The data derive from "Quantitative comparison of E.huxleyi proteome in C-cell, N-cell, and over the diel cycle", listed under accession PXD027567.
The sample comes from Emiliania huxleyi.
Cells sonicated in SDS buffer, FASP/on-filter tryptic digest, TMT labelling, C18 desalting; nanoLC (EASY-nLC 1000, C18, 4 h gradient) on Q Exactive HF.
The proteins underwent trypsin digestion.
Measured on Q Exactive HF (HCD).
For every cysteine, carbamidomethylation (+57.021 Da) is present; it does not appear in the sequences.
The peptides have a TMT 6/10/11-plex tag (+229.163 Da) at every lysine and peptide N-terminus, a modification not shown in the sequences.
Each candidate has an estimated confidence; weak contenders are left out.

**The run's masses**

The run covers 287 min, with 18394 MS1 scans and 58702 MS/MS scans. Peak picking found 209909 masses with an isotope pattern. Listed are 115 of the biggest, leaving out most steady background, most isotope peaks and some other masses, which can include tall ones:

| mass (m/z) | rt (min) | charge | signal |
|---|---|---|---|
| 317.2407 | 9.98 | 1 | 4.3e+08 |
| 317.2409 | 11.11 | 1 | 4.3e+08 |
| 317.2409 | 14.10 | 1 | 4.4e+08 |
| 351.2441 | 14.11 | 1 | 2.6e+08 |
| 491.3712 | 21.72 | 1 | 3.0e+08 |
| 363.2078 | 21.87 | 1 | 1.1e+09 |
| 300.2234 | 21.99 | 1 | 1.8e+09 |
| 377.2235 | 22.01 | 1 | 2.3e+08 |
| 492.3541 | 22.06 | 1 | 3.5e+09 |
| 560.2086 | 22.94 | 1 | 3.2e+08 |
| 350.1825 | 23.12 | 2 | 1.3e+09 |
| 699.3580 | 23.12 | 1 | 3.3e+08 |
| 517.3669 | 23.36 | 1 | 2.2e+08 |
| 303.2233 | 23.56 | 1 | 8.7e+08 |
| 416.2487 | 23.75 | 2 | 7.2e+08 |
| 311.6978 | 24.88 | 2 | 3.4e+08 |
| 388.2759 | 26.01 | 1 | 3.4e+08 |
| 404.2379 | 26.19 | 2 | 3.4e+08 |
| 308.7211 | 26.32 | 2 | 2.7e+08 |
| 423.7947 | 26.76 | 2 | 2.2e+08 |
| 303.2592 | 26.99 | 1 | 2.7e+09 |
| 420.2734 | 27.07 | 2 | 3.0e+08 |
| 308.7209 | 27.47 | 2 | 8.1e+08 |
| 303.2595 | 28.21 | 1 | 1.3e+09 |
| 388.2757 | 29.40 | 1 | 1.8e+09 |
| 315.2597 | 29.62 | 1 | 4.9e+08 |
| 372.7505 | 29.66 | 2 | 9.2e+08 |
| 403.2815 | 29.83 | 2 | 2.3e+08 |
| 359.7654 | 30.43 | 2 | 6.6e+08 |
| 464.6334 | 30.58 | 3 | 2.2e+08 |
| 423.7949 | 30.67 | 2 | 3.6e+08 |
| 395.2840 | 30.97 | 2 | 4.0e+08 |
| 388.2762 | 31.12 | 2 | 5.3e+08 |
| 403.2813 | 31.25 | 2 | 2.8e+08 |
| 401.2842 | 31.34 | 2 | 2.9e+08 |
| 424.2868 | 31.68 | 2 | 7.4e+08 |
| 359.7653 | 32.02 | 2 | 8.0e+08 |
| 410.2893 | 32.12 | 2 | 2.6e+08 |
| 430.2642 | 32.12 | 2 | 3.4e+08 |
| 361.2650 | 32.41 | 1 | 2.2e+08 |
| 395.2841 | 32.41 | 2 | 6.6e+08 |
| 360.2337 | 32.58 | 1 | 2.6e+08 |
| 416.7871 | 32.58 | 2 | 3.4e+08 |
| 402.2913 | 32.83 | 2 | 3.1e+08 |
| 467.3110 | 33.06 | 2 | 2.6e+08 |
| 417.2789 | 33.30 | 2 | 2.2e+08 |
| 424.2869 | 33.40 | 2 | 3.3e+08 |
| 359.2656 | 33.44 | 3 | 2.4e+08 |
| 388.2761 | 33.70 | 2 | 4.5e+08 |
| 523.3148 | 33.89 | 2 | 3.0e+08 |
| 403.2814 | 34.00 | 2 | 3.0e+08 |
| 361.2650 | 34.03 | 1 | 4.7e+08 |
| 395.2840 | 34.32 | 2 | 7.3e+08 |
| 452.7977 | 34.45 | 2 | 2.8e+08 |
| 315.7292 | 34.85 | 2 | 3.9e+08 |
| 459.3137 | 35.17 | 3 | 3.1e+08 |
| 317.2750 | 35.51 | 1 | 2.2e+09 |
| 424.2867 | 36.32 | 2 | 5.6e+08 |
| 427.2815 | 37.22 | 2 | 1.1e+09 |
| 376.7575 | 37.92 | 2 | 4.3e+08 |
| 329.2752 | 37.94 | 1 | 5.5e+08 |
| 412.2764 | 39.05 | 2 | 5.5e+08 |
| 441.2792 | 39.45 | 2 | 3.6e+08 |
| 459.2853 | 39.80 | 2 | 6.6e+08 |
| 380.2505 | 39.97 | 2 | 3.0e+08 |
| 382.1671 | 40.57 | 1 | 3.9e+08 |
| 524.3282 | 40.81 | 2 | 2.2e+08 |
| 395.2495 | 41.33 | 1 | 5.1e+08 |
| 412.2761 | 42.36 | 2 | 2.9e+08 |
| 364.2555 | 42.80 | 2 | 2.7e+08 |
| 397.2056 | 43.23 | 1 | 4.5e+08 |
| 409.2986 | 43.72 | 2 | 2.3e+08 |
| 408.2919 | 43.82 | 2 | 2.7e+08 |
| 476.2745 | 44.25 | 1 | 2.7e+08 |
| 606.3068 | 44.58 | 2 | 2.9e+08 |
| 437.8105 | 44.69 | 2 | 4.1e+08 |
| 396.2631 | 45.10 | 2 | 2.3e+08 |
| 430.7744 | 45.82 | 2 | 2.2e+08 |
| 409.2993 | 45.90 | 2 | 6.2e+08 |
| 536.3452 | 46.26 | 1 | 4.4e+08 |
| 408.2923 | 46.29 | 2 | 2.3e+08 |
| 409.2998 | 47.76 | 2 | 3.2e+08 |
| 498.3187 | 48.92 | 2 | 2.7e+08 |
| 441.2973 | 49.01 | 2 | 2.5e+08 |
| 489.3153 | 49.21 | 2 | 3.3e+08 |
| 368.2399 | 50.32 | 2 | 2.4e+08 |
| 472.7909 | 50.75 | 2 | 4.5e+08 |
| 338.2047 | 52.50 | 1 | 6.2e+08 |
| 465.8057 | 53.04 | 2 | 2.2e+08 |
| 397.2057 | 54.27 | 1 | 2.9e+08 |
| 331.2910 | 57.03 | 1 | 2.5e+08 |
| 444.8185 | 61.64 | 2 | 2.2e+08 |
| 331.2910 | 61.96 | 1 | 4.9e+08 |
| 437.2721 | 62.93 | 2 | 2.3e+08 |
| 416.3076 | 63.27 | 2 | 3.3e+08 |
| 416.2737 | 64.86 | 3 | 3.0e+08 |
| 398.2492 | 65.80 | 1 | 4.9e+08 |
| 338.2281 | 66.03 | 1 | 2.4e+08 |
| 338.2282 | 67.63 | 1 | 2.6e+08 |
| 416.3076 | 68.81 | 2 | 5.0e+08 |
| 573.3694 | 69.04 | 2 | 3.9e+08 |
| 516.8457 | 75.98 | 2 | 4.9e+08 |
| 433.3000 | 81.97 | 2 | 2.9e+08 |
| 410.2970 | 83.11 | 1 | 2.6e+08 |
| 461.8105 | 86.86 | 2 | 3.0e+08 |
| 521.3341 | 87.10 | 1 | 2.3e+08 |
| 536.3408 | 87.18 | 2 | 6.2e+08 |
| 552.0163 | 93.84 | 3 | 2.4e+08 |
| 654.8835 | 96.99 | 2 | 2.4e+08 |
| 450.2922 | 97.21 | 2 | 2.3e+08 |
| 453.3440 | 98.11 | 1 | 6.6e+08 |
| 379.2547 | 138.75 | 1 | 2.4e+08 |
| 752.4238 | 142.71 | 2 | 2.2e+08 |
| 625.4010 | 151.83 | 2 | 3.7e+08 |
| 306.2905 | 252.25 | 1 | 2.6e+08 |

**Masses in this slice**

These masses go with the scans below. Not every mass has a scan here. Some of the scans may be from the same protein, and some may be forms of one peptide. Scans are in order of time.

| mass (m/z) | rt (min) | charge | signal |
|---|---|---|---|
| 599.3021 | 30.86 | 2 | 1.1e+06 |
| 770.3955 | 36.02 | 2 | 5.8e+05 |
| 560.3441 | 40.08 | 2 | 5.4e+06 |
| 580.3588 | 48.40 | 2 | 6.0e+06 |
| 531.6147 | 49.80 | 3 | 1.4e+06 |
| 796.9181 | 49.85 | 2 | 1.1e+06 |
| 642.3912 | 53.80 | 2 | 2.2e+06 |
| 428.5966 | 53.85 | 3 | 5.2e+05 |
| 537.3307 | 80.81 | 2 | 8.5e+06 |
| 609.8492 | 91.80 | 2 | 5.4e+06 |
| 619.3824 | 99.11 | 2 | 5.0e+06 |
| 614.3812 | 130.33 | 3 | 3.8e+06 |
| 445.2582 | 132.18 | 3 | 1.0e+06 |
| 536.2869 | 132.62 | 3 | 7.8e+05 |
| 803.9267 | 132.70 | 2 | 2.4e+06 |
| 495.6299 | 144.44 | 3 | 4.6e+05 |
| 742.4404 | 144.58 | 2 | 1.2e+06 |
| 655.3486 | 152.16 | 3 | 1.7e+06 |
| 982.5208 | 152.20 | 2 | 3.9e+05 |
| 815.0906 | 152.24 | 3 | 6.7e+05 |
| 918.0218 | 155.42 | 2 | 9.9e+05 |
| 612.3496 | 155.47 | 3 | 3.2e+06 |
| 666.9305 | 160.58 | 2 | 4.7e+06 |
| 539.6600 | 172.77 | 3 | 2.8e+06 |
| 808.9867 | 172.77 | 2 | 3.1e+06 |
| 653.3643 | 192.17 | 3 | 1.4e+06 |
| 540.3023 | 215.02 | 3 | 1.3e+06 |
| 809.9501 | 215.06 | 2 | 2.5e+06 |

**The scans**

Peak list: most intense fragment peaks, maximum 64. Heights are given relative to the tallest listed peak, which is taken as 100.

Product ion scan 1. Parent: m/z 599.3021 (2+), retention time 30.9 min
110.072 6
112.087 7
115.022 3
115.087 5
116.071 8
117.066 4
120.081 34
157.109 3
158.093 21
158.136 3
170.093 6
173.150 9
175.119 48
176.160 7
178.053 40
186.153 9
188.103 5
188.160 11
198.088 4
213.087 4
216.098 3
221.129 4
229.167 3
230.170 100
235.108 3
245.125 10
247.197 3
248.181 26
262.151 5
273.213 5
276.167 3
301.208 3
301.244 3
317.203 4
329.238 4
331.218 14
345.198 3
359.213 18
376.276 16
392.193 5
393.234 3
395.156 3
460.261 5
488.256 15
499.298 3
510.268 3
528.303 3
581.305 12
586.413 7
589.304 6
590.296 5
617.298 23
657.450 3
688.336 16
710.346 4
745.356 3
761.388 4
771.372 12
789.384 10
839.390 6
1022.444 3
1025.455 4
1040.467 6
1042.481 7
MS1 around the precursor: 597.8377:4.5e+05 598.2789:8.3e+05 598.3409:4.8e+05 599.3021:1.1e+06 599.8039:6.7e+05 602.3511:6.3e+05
Possible identities:
1. EEEATFSR (99%)
Labelled peaks: 112.087 immonium R-NH3, 120.081 immonium F, 157.109 y1-H2O, 158.093 y1-NH3, 175.119 y1, 230.170 intact tag, 235.108 internal-FS, 245.125 y2-NH3, 262.151 y2, 331.218 a1, 359.213 b1, 392.193 y3-NH3, 460.261 a2, 488.256 b2, 510.268 y4, 581.305 y5, 589.304 a3, 590.296 p-H2O 2+, 617.298 b3, 688.336 b4, 710.346 y6, 761.388 a5, 771.372 b5-H2O, 789.384 b5, 839.390 y7

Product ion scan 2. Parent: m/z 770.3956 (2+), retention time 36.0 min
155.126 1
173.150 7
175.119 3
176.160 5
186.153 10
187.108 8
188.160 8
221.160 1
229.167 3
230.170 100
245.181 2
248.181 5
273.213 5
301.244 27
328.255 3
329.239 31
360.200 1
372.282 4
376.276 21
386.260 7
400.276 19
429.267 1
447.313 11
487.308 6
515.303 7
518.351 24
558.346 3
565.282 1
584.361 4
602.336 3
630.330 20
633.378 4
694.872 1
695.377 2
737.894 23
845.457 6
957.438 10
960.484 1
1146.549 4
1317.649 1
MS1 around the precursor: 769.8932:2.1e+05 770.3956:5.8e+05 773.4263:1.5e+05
Possible identities:
1. VGEDM(ox)EDAAK as its M+1 isotope (99%)
Labelled peaks: 230.170 intact tag, 301.244 a1, 329.239 b1, 376.276 y1, 386.260 b2, 447.313 y2, 487.308 a3, 515.303 b3, 518.351 y3, 602.336 a4, 630.330 b4, 633.378 y4, 737.894 p-CH4SO 2+, 845.457 y6-CH4SO, 957.438 b7-CH4SO, 960.484 y7-CH4SO, 1146.549 y9-CH4SO

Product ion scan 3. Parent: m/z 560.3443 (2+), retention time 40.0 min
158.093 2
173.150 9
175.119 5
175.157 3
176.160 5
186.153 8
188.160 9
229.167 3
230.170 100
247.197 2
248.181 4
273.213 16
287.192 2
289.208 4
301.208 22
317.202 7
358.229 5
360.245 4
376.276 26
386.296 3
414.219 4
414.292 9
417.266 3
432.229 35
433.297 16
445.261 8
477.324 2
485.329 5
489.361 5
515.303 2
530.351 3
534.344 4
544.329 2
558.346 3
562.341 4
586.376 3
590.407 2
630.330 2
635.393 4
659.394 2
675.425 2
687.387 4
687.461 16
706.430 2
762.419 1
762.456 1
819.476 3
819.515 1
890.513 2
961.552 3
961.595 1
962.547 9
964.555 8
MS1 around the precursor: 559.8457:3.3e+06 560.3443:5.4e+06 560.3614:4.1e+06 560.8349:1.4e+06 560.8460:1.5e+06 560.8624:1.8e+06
Possible identities:
1. AGSLEGK (95%)
Labelled peaks: 230.170 intact tag, 273.213 a1, 301.208 b1, 358.229 b2, 376.276 y1, 417.266 a3, 433.297 y2, 445.261 b3, 530.351 a4, 544.329 y3-H2O, 558.346 b4, 562.341 y3, 659.394 a5, 675.425 y4, 687.387 b5, 762.456 y5, 819.476 y6

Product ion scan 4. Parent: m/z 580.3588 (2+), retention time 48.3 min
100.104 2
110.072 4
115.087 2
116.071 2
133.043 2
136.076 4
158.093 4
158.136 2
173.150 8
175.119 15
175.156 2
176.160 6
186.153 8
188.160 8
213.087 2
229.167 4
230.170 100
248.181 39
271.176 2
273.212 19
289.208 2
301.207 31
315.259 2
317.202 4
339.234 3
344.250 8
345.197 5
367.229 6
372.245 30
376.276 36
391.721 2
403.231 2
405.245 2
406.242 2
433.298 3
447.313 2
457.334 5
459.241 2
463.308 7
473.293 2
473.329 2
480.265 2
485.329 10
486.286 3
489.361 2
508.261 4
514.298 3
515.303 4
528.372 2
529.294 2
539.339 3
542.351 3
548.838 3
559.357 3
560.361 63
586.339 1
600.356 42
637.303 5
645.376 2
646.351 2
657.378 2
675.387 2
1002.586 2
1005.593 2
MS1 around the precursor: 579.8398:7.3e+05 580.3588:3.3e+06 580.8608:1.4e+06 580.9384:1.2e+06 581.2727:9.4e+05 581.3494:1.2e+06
Possible identities:
1. AAIDPSK (99%)
Labelled peaks: 213.087 internal-DP, 230.170 intact tag, 273.212 a1, 301.207 b1, 344.250 a2, 372.245 b2, 376.276 y1, 457.334 a3, 463.308 y2, 485.329 b3, 542.351 y3-H2O, 560.361 y3, 600.356 b4, 657.378 y4-H2O, 675.387 y4

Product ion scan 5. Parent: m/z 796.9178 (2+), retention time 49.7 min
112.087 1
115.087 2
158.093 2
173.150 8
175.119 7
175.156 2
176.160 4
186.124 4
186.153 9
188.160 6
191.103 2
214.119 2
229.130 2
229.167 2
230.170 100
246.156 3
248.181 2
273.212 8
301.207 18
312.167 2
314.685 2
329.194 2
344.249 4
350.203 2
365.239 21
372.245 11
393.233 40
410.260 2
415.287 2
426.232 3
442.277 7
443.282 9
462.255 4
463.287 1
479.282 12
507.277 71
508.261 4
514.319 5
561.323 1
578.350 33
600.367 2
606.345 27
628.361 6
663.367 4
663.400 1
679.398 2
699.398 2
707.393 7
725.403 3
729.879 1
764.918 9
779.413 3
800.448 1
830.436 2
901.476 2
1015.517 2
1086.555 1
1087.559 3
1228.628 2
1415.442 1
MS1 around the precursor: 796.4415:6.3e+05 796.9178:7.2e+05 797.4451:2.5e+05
Possible identities:
1. AAAANATSAELM(ox)AR (99%)
Labelled peaks: 112.087 immonium R-NH3, 158.093 y1-NH3, 175.119 y1, 229.130 y2-NH3, 230.170 intact tag, 246.156 y2, 273.212 a1, 301.207 b1, 329.194 y3-CH4SO, 344.249 a2, 372.245 b2, 415.287 a3, 442.277 y4-CH4SO, 443.282 b3, 514.319 b4, 600.367 a5, 628.361 b5, 699.398 b6, 764.918 p-CH4SO 2+, 800.448 b7, 830.436 y8-CH4SO, 901.476 y9-CH4SO, 1015.517 y10-CH4SO, 1086.555 y11-CH4SO, 1087.559 b10, 1228.628 y13-CH4SO

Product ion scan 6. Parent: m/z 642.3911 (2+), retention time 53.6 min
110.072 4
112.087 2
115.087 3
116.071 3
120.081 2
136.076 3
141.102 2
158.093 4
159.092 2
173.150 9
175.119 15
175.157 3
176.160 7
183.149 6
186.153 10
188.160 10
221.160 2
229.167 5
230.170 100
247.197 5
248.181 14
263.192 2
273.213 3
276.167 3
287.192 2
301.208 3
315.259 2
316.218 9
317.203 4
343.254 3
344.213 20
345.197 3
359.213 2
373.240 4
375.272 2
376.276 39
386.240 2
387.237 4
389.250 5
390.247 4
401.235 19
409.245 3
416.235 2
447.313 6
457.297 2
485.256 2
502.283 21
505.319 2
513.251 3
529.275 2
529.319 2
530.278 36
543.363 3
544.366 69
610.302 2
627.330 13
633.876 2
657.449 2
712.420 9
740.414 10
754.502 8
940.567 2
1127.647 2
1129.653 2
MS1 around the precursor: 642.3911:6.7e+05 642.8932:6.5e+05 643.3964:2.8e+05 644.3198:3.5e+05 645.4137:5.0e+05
Possible identities:
1. NGEPIPAK (99%)
Labelled peaks: 230.170 intact tag, 316.218 a1, 344.213 b1, 373.240 a2, 376.276 y1, 401.235 b2, 447.313 y2, 502.283 a3, 513.251 b3-NH3, 530.278 b3, 544.366 y3, 610.302 b4-NH3, 627.330 b4, 633.876 p-NH3 2+, 657.449 y4, 712.420 a5, 740.414 b5, 754.502 y5, 940.567 y7

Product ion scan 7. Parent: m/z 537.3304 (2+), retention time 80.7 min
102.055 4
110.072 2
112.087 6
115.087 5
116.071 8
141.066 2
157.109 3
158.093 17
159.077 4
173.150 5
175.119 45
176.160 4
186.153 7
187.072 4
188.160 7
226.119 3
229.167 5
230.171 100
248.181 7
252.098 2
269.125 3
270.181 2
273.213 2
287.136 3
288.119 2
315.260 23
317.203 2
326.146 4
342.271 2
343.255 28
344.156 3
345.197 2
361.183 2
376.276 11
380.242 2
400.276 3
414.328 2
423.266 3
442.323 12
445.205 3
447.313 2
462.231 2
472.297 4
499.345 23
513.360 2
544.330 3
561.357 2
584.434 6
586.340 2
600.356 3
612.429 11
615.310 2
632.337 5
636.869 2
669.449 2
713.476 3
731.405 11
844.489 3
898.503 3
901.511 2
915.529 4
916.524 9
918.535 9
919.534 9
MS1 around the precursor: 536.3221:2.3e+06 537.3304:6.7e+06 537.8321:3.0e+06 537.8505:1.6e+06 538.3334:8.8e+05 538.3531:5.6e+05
Possible identities:
1. IVGLTGER (99%)
Labelled peaks: 102.055 immonium E, 112.087 immonium R-NH3, 141.066 internal-TG-H2O, 157.109 y1-H2O, 158.093 y1-NH3, 159.077 internal-TG, 175.119 y1, 187.072 internal-GE, 230.171 intact tag, 270.181 internal-VGL, 287.136 y2-NH3, 288.119 internal-TGE, 315.260 a1, 343.255 b1, 344.156 y3-NH3, 361.183 y3, 414.328 a2, 442.323 b2, 445.205 y4-NH3, 462.231 y4, 499.345 b3, 584.434 a4, 612.429 b4, 615.310 y6-NH3, 632.337 y6, 713.476 b5, 731.405 y7

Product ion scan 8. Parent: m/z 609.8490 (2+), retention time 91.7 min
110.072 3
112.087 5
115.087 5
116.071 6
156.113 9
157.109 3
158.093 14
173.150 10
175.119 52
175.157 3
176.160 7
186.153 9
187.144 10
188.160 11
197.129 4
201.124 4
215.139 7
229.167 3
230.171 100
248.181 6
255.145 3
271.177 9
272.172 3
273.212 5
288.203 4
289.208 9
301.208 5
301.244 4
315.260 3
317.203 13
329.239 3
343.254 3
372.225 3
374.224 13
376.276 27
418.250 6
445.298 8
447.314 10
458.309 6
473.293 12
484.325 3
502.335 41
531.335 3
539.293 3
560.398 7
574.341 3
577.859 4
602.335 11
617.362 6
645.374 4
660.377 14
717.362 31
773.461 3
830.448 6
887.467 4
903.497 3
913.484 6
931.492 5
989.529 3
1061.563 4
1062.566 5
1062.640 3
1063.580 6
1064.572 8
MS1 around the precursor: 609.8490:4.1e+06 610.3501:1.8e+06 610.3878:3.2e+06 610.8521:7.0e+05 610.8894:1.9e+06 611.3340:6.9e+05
Possible identities:
1. SGVEDLTLR (99%)
Labelled peaks: 112.087 immonium R-NH3, 157.109 y1-H2O, 158.093 y1-NH3, 175.119 y1, 187.144 internal-LT-CO, 197.129 internal-LT-H2O, 215.139 internal-LT, 230.171 intact tag, 271.177 y2-NH3, 288.203 y2, 289.208 a1, 317.203 b1, 372.225 y3-NH3, 374.224 b2, 445.298 a3, 473.293 b3, 484.325 y4-H2O, 502.335 y4, 574.341 a4, 602.335 b4, 617.362 y5, 717.362 b5, 830.448 b6, 903.497 a7, 913.484 b7-H2O, 931.492 b7

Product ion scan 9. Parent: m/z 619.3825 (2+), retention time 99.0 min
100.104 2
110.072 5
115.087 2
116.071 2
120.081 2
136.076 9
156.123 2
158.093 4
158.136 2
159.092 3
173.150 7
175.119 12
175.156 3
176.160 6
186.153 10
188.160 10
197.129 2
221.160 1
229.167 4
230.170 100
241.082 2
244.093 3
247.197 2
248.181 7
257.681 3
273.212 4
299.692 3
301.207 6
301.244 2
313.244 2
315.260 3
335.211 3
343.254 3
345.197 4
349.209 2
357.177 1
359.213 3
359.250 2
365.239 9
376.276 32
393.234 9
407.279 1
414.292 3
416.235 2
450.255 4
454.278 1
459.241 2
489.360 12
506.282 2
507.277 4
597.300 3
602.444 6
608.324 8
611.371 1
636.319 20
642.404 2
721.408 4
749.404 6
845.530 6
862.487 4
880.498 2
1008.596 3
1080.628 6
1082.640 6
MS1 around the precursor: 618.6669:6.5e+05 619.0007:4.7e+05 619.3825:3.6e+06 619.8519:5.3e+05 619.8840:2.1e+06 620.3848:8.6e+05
Possible identities:
1. YGGEILK (99%)
Labelled peaks: 136.076 immonium Y, 230.170 intact tag, 244.093 internal-GGE, 357.177 internal-GGEI, 359.250 y1-NH3, 365.239 a1, 376.276 y1, 393.234 b1, 450.255 b2, 489.360 y2, 507.277 b3, 602.444 y3, 608.324 a4, 636.319 b4, 721.408 a5, 749.404 b5, 845.530 y6, 862.487 b6

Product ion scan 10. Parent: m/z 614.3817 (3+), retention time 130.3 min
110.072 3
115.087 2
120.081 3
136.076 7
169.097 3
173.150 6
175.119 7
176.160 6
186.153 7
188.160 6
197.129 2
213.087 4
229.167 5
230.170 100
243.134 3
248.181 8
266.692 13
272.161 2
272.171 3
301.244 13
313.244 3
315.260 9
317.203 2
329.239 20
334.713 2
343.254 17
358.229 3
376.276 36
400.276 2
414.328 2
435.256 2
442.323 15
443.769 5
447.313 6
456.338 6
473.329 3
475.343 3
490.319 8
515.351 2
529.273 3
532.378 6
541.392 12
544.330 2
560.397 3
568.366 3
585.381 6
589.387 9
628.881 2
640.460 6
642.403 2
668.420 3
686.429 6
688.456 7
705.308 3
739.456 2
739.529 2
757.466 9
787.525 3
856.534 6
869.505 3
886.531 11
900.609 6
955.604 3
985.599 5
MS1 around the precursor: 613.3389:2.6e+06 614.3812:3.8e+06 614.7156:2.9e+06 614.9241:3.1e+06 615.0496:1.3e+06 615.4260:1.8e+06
Possible identities:
1. LLETAVVPAADRK (99%)
Labelled peaks: 230.170 intact tag, 266.692 y2 2+, 272.161 internal-TAV, 315.260 a1, 343.254 b1, 376.276 y1, 435.256 y6-NH3 2+, 443.769 y6 2+, 456.338 b2, 515.351 y2-NH3, 532.378 y2, 585.381 b3, 628.881 y10 2+, 668.420 b4-H2O, 686.429 b4, 739.456 b5-H2O, 757.466 b5, 856.534 b6, 869.505 y6-NH3, 886.531 y6, 955.604 b7, 985.599 y7

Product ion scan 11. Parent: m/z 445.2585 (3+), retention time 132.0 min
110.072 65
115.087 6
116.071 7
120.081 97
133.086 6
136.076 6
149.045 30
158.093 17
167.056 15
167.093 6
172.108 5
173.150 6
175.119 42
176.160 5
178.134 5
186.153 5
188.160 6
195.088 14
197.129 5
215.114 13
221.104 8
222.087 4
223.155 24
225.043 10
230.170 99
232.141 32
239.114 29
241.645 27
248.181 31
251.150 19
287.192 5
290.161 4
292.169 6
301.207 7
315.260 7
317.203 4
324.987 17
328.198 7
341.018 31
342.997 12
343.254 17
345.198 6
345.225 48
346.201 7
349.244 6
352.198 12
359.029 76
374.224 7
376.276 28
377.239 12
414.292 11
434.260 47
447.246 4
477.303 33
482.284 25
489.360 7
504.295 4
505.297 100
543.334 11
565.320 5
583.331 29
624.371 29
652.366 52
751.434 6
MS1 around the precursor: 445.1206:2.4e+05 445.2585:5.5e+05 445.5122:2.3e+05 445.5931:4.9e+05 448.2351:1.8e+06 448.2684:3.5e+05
Possible identities:
1. FGAFVTHIGR (99%)
Labelled peaks: 110.072 immonium H, 120.081 immonium F, 158.093 y1-NH3, 175.119 y1, 215.114 y2-NH3, 221.104 internal-TH-H2O, 223.155 internal-HI-CO, 230.170 intact tag, 232.141 y2, 239.114 internal-TH, 241.645 y4 2+, 251.150 internal-HI, 292.169 y5 2+, 328.198 y3-NH3, 345.225 y3, 349.244 a1, 352.198 internal-THI, 377.239 b1, 434.260 b2, 477.303 a3, 482.284 y4, 505.297 b3, 565.320 y5-H2O, 583.331 y5, 624.371 a4, 652.366 b4, 751.434 b5

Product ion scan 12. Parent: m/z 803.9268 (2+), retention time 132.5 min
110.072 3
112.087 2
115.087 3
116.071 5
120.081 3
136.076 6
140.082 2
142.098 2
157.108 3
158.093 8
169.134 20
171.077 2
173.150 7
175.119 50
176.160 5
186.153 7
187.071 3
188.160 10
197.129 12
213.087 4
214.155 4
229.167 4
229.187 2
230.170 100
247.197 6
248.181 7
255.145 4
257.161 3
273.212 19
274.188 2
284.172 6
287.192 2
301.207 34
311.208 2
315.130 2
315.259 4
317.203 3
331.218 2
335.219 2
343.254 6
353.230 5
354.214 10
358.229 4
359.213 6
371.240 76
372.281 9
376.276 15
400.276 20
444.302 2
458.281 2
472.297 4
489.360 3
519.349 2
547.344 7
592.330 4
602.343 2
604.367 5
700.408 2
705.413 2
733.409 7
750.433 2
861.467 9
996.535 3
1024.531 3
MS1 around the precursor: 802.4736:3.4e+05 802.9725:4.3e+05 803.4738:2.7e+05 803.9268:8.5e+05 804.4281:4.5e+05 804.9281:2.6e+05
Possible identities:
1. AVFGEQYPDPVR (99%)
Labelled peaks: 112.087 immonium R-NH3, 120.081 immonium F, 136.076 immonium Y, 157.108 y1-H2O, 158.093 y1-NH3, 169.134 internal-PV-CO, 175.119 y1, 187.071 internal-GE, 197.129 internal-PV, 213.087 internal-PD, 230.170 intact tag, 257.161 y2-NH3, 273.212 a1, 274.188 y2, 301.207 b1, 315.130 internal-GEQ, 353.230 y3-H2O, 354.214 y3-NH3, 371.240 y3, 372.281 a2, 400.276 b2, 519.349 a3, 547.344 b3, 604.367 b4, 705.413 a5, 733.409 b5, 861.467 b6, 996.535 a7, 1024.531 b7

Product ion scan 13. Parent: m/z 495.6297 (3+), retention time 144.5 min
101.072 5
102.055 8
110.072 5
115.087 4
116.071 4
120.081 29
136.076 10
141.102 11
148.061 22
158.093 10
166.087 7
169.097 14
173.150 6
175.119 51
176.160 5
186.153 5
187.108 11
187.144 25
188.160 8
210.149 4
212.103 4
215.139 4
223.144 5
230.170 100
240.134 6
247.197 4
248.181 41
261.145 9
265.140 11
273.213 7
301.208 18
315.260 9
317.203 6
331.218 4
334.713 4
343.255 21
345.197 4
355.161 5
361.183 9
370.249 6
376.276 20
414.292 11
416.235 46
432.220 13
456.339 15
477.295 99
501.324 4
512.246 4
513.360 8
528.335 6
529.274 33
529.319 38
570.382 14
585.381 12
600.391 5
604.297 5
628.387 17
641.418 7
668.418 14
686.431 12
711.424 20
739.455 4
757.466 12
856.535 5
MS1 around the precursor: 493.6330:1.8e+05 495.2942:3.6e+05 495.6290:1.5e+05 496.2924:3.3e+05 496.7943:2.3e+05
Possible identities:
1. LLETAVVPAADR as its M+1 isotope (99%)
Labelled peaks: 102.055 immonium E, 158.093 y1-NH3, 175.119 y1, 230.170 intact tag, 240.134 internal-PAA, 265.140 y5 2+, 315.260 a1, 343.255 b1, 355.161 internal-PAAD, 361.183 y3, 432.220 y4, 456.339 b2, 512.246 y5-NH3, 529.274 y5, 585.381 b3, 668.418 b4-H2O, 686.431 b4, 739.455 b5-H2O, 757.466 b5, 856.535 b6

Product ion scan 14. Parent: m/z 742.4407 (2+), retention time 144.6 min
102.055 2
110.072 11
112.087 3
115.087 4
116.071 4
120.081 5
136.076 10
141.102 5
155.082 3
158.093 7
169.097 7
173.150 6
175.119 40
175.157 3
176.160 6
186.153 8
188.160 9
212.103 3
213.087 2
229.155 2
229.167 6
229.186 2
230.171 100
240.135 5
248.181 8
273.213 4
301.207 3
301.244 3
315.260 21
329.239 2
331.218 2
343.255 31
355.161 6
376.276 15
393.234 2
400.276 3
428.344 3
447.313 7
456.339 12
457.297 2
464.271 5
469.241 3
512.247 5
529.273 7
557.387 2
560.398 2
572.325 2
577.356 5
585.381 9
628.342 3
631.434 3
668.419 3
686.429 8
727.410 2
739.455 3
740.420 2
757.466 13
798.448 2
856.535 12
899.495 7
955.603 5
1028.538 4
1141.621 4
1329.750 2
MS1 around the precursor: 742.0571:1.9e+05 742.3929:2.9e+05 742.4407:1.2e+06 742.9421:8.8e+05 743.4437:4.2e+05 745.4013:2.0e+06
Against scan 10, the neutral mass is about 357.26 Da lighter. The peaks in common include scan 10's b1, b2, b3, b4, b5, b6 and b7. Moved by the same mass: that scan's y2 to 175.119 (y1 here), y6 to 529.273 (y5 here), y7 to 628.342 (y6 here).
Possible identities:
1. LLETAVVPAADR (99%)
Labelled peaks: 102.055 immonium E, 112.087 immonium R-NH3, 141.102 internal-PA-CO, 158.093 y1-NH3, 169.097 internal-PA, 175.119 y1, 230.171 intact tag, 240.135 internal-PAA, 315.260 a1, 343.255 b1, 355.161 internal-PAAD, 428.344 a2, 456.339 b2, 512.247 y5-NH3, 529.273 y5, 557.387 a3, 585.381 b3, 628.342 y6, 668.419 b4-H2O, 686.429 b4, 727.410 y7, 739.455 b5-H2O, 757.466 b5, 798.448 y8, 856.535 b6, 899.495 y9, 955.603 b7, 1028.538 y10, 1141.621 y11

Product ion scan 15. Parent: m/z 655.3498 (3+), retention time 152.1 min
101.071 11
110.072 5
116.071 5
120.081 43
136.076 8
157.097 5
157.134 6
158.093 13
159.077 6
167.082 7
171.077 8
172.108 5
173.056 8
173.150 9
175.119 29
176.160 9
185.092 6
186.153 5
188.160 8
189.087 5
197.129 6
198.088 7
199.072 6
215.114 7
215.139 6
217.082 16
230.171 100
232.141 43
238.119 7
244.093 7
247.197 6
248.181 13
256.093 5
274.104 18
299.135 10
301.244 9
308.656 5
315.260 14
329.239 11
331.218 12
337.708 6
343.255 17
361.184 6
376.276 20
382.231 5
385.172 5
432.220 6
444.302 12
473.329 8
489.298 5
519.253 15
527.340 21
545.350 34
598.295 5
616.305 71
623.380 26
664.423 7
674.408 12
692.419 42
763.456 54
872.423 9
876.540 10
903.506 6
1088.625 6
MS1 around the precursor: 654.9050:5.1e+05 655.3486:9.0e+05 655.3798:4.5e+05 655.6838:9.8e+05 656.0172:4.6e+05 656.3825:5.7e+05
Possible identities:
1. TLTFAITDGAQPSAEGR (99%)
Labelled peaks: 101.071 immonium Q, 120.081 immonium F, 157.097 internal-PS-CO, 158.093 y1-NH3, 159.077 internal-SA, 167.082 internal-PS-H2O, 173.056 internal-DG, 175.119 y1, 185.092 internal-PS, 189.087 internal-TD-CO, 197.129 internal-LT-H2O, 199.072 internal-TD-H2O, 215.114 y2-NH3, 215.139 internal-LT, 217.082 internal-TD, 230.171 intact tag, 232.141 y2, 244.093 internal-DGA, 256.093 internal-TDG-H2O, 274.104 internal-TDG, 308.656 y6 2+, 331.218 b1, 361.184 y3, 385.172 internal-PSAE, 432.220 y4, 444.302 b2, 519.253 y5, 527.340 b3-H2O, 545.350 b3, 598.295 y6-H2O, 616.305 y6, 664.423 a4, 674.408 b4-H2O, 692.419 b4, 763.456 b5, 872.423 y9, 876.540 b6

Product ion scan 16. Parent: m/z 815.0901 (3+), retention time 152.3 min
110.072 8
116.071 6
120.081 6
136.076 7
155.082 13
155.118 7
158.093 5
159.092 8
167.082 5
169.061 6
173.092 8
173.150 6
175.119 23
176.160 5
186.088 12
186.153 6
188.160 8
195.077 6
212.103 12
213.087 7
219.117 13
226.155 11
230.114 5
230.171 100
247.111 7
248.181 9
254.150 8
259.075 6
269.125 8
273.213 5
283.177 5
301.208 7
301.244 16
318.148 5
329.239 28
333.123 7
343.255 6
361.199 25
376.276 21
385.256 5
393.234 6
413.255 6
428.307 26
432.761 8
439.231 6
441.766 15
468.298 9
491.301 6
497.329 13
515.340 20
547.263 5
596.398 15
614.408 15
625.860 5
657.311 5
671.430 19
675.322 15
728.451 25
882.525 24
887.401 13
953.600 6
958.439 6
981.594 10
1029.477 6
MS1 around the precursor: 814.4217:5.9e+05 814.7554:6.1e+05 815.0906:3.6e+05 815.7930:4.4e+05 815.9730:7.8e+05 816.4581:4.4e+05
Possible identities:
1. VVSVGGPGVGQM(ox)VAAPDQGEWR as its M+2 isotope (99%)
Labelled peaks: 155.082 internal-GP, 158.093 y1-NH3, 159.092 immonium W, 175.119 y1, 186.088 internal-GQ, 212.103 internal-GGP, 213.087 internal-PD, 219.117 internal-M(ox)V-CO, 230.171 intact tag, 247.111 internal-M(ox)V, 254.150 internal-PGV, 269.125 internal-GGPG, 301.244 a1, 318.148 internal-M(ox)VA, 329.239 b1, 333.123 internal-GQM(ox), 361.199 y2, 428.307 b2, 439.231 internal-PGVGQ, 497.329 b3-H2O, 515.340 b3, 547.263 y4, 596.398 b4-H2O, 614.408 b4, 657.311 y5-H2O, 671.430 b5, 675.322 y5, 728.451 b6, 882.525 b8, 887.401 y7, 953.600 a9, 958.439 y8, 981.594 b9, 1029.477 y9

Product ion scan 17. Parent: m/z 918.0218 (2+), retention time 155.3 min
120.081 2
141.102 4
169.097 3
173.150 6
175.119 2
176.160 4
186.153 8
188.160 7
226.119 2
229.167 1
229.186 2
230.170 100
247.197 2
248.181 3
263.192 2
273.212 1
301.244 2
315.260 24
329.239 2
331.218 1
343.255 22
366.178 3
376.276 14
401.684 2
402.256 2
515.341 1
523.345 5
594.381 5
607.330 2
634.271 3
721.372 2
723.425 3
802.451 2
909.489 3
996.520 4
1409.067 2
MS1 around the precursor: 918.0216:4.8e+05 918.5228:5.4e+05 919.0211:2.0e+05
Possible identities:
1. LPAGGTLSGEEAFK (99%)
Labelled peaks: 120.081 immonium F, 226.119 internal-PAG, 230.170 intact tag, 315.260 a1, 343.255 b1, 376.276 y1, 523.345 y2, 594.381 y3, 723.425 y4, 909.489 y6, 996.520 y7

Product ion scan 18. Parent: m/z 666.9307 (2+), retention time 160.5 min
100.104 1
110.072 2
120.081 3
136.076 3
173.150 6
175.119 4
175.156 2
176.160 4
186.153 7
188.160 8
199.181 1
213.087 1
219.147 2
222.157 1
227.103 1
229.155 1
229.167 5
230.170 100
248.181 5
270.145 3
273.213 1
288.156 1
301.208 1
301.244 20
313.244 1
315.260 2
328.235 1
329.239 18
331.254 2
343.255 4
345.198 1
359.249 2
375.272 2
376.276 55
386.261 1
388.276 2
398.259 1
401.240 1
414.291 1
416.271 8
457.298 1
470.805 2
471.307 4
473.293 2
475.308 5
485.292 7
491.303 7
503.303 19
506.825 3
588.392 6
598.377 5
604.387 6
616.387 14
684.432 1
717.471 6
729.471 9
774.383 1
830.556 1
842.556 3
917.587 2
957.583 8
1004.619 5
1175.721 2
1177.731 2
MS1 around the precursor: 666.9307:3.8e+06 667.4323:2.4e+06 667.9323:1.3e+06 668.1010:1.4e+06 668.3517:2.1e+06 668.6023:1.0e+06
Possible identities:
1. VSSILLDK (99%)
Labelled peaks: 230.170 intact tag, 270.145 internal-SSI-H2O, 288.156 internal-SSI, 301.244 a1, 329.239 b1, 359.249 y1-NH3, 376.276 y1, 388.276 a2, 398.259 b2-H2O, 401.240 internal-SSIL, 416.271 b2, 473.293 y2-H2O, 475.308 a3, 485.292 b3-H2O, 491.303 y2, 503.303 b3, 588.392 a4, 598.377 b4-H2O, 604.387 y3, 616.387 b4, 717.471 y4, 729.471 b5, 830.556 y5, 842.556 b6, 917.587 y6, 957.583 b7, 1004.619 y7

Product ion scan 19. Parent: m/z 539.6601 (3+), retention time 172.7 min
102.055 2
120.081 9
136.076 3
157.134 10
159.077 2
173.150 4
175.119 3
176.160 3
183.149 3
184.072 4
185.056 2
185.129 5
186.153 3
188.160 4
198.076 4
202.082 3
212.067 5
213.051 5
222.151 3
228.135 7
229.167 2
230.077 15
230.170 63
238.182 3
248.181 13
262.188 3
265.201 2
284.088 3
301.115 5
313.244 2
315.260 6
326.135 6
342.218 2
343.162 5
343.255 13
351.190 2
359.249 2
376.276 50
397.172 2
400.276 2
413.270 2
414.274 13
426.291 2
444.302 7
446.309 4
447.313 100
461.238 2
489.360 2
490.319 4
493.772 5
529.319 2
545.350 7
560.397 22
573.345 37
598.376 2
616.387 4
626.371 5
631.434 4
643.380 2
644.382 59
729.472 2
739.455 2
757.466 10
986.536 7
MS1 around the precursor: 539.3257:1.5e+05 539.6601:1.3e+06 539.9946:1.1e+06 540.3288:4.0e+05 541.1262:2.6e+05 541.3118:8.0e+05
Possible identities:
1. LTEALNDAIAK (99%)
Labelled peaks: 102.055 immonium E, 157.134 internal-AL-CO, 185.129 internal-AL, 202.082 internal-ND-CO, 228.135 internal-LN, 230.077 internal-ND, 230.170 intact tag, 301.115 internal-NDA, 315.260 a1, 343.162 internal-LND, 343.255 b1, 359.249 y1-NH3, 376.276 y1, 426.291 b2-H2O, 444.302 b2, 447.313 y2, 545.350 a3, 560.397 y3, 573.345 b3, 616.387 a4, 626.371 b4-H2O, 631.434 y4, 644.382 b4, 729.472 a5, 739.455 b5-H2O, 757.466 b5, 986.536 b7

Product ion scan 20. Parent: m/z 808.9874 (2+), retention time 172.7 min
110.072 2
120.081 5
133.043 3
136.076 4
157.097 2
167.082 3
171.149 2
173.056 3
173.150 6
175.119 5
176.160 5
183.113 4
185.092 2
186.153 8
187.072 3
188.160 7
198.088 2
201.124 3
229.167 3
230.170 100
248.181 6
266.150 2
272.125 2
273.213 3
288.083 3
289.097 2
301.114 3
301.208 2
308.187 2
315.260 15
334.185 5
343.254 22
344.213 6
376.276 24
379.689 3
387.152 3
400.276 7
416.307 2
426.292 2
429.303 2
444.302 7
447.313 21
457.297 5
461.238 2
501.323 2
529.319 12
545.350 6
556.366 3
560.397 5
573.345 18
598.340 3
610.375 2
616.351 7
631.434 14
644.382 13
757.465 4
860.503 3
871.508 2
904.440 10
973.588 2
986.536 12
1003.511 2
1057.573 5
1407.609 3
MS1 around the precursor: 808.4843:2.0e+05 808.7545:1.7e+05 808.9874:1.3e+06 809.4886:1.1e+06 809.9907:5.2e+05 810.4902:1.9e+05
Same neutral mass as scan 19, in a different charge state and at about the same time. Shared peaks include that scan's b3, b4, b5, b7, y1, y2, y3 and y4.
Possible identities:
1. LTEALNDAIAK (99%)
Labelled peaks: 230.170 intact tag, 301.114 internal-NDA, 315.260 a1, 343.254 b1, 376.276 y1, 416.307 a2, 426.292 b2-H2O, 429.303 y2-H2O, 444.302 b2, 447.313 y2, 545.350 a3, 560.397 y3, 573.345 b3, 631.434 y4, 644.382 b4, 757.465 b5, 860.503 y6, 871.508 b6, 973.588 y7, 986.536 b7, 1057.573 b8

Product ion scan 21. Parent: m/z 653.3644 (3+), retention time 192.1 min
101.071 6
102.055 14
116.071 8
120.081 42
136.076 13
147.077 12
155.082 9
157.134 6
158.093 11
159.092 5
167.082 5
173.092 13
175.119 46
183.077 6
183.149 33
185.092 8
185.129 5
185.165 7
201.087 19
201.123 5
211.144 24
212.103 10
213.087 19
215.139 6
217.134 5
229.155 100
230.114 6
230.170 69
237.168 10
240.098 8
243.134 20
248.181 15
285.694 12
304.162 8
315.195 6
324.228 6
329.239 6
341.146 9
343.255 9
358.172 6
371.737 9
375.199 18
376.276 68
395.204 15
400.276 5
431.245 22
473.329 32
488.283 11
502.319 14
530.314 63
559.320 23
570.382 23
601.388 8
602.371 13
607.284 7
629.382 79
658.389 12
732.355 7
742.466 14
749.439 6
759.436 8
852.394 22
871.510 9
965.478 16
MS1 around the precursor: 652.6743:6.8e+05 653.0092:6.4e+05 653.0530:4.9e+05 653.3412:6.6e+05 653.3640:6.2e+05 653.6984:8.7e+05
Possible identities:
1. GGSVVLEAEQTVALAER (99%)
Labelled peaks: 101.071 immonium Q, 102.055 immonium E, 158.093 y1-NH3, 175.119 y1, 230.170 intact tag, 304.162 y2, 358.172 y3-NH3, 375.199 y3, 431.245 b3, 488.283 y4, 502.319 a4, 530.314 b4, 559.320 y5, 601.388 a5, 629.382 b5, 658.389 y6, 742.466 b6, 759.436 y7, 871.510 b7

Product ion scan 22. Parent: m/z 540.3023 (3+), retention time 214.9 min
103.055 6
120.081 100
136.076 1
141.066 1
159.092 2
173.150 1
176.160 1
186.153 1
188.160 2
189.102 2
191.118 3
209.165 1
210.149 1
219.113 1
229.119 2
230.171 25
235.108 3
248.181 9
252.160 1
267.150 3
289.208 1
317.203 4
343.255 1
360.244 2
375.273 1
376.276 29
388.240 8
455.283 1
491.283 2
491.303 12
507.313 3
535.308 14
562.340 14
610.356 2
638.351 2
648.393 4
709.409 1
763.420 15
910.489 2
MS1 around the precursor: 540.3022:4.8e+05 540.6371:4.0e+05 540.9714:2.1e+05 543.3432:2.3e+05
Possible identities:
1. SAFIDFFADK (99%)
Labelled peaks: 120.081 immonium F, 191.118 internal-AF-CO, 219.113 internal-AF, 229.119 internal-ID, 230.171 intact tag, 289.208 a1, 317.203 b1, 360.244 a2, 376.276 y1, 388.240 b2, 491.303 y2, 507.313 a3, 535.308 b3, 562.340 y3, 648.393 b4, 709.409 y4, 763.420 b5, 910.489 b6

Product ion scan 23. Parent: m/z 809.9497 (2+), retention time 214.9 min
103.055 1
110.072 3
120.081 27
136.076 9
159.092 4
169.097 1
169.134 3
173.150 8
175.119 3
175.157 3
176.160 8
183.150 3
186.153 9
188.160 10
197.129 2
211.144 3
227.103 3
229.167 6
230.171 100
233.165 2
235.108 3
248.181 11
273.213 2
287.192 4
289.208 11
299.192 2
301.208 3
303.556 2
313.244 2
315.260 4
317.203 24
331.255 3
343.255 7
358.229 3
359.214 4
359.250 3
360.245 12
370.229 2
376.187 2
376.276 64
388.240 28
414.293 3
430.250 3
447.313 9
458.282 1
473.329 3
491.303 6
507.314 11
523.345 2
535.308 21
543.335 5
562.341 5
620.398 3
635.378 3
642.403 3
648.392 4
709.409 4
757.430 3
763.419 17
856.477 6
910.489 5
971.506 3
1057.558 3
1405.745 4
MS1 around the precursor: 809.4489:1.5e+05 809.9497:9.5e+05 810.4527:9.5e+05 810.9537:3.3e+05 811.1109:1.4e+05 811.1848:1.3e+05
Same neutral mass as scan 22, at another charge and at about the same time. Recurring here: that scan's b3, b4, b5, b6, y1, y2, y3 and y4.
Possible identities:
1. SAFIDFFADK (99%)
Labelled peaks: 120.081 immonium F, 230.171 intact tag, 289.208 a1, 317.203 b1, 359.250 y1-NH3, 360.245 a2, 370.229 b2-H2O, 376.187 internal-FID, 376.276 y1, 388.240 b2, 491.303 y2, 507.314 a3, 535.308 b3, 562.341 y3, 620.398 a4, 648.392 b4, 709.409 y4, 763.419 b5, 856.477 y5, 910.489 b6, 971.506 y6, 1057.558 b7

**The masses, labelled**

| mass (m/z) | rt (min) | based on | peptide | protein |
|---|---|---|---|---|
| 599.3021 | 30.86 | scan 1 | EEEATFSR | Alanine--tRNA ligase (A0A7S3S2L6) |
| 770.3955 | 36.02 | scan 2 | VGEDM(ox)EDAAK as its M+1 isotope | Alanine--tRNA ligase (A0A7S3S2L6) |
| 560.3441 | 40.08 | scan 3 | AGSLEGK | Alanine--tRNA ligase (A0A7S3S2L6) |
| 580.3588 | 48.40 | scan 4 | AAIDPSK | Alanine--tRNA ligase (A0A7S3S2L6) |
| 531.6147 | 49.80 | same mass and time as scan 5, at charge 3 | AAAANATSAELM(ox)AR | Alanine--tRNA ligase (A0A7S3S2L6) |
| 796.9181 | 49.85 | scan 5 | AAAANATSAELM(ox)AR | Alanine--tRNA ligase (A0A7S3S2L6) |
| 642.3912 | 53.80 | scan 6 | NGEPIPAK | Alanine--tRNA ligase (A0A7S3S2L6) |
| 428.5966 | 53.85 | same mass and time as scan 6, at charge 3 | NGEPIPAK | Alanine--tRNA ligase (A0A7S3S2L6) |
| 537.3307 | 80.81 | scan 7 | IVGLTGER | Alanine--tRNA ligase (A0A7S3S2L6) |
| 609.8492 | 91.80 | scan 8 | SGVEDLTLR | Alanine--tRNA ligase (A0A7S3S2L6) |
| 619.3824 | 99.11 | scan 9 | YGGEILK | Alanine--tRNA ligase (A0A7S3S2L6) |
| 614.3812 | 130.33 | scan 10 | LLETAVVPAADRK | Alanine--tRNA ligase (A0A7S3S2L6) |
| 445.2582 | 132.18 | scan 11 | FGAFVTHIGR | Alanine--tRNA ligase (A0A7S3S2L6) |
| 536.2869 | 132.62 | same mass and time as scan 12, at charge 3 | AVFGEQYPDPVR | Alanine--tRNA ligase (A0A7S3S2L6) |
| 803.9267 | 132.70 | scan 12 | AVFGEQYPDPVR | Alanine--tRNA ligase (A0A7S3S2L6) |
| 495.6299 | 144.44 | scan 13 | LLETAVVPAADR as its M+1 isotope | Alanine--tRNA ligase (A0A7S3S2L6) |
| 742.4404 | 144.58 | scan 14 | LLETAVVPAADR | Alanine--tRNA ligase (A0A7S3S2L6) |
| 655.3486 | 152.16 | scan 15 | TLTFAITDGAQPSAEGR | Alanine--tRNA ligase (A0A7S3S2L6) |
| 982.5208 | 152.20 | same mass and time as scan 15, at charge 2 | TLTFAITDGAQPSAEGR | Alanine--tRNA ligase (A0A7S3S2L6) |
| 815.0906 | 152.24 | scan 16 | VVSVGGPGVGQM(ox)VAAPDQGEWR as its M+2 isotope | Alanine--tRNA ligase (A0A7S3S2L6) |
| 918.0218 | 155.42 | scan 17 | LPAGGTLSGEEAFK | Alanine--tRNA ligase (A0A7S3S2L6) |
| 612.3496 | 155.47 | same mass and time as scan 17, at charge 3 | LPAGGTLSGEEAFK | Alanine--tRNA ligase (A0A7S3S2L6) |
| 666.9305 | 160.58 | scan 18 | VSSILLDK | Alanine--tRNA ligase (A0A7S3S2L6) |
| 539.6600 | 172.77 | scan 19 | LTEALNDAIAK | Alanine--tRNA ligase (A0A7S3S2L6) |
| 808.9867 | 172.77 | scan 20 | LTEALNDAIAK | Alanine--tRNA ligase (A0A7S3S2L6) |
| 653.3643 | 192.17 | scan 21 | GGSVVLEAEQTVALAER | Alanine--tRNA ligase (A0A7S3S2L6) |
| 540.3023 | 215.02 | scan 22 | SAFIDFFADK | Alanine--tRNA ligase (A0A7S3S2L6) |
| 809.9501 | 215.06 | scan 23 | SAFIDFFADK | Alanine--tRNA ligase (A0A7S3S2L6) |

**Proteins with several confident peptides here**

- Scans 1, 2, 3, 4, 5, 6, 7, 8, 9, 10, 11, 12, 13, 14, 15, 16, 17, 18, 19, 20, 21, 22 and 23: 20 peptides of Alanine--tRNA ligase (EHUX00137_LOCUS12510, A0A7S3S2L6). These scans cover residues 16-35, 126-135, 326-333, 385-392, 422-431, 451-467, 481-487, 524-531, 547-560, 608-624, 654-660, 712-721, 829-862, 898-919, 923-929 and 941-953 of its 1098 residues.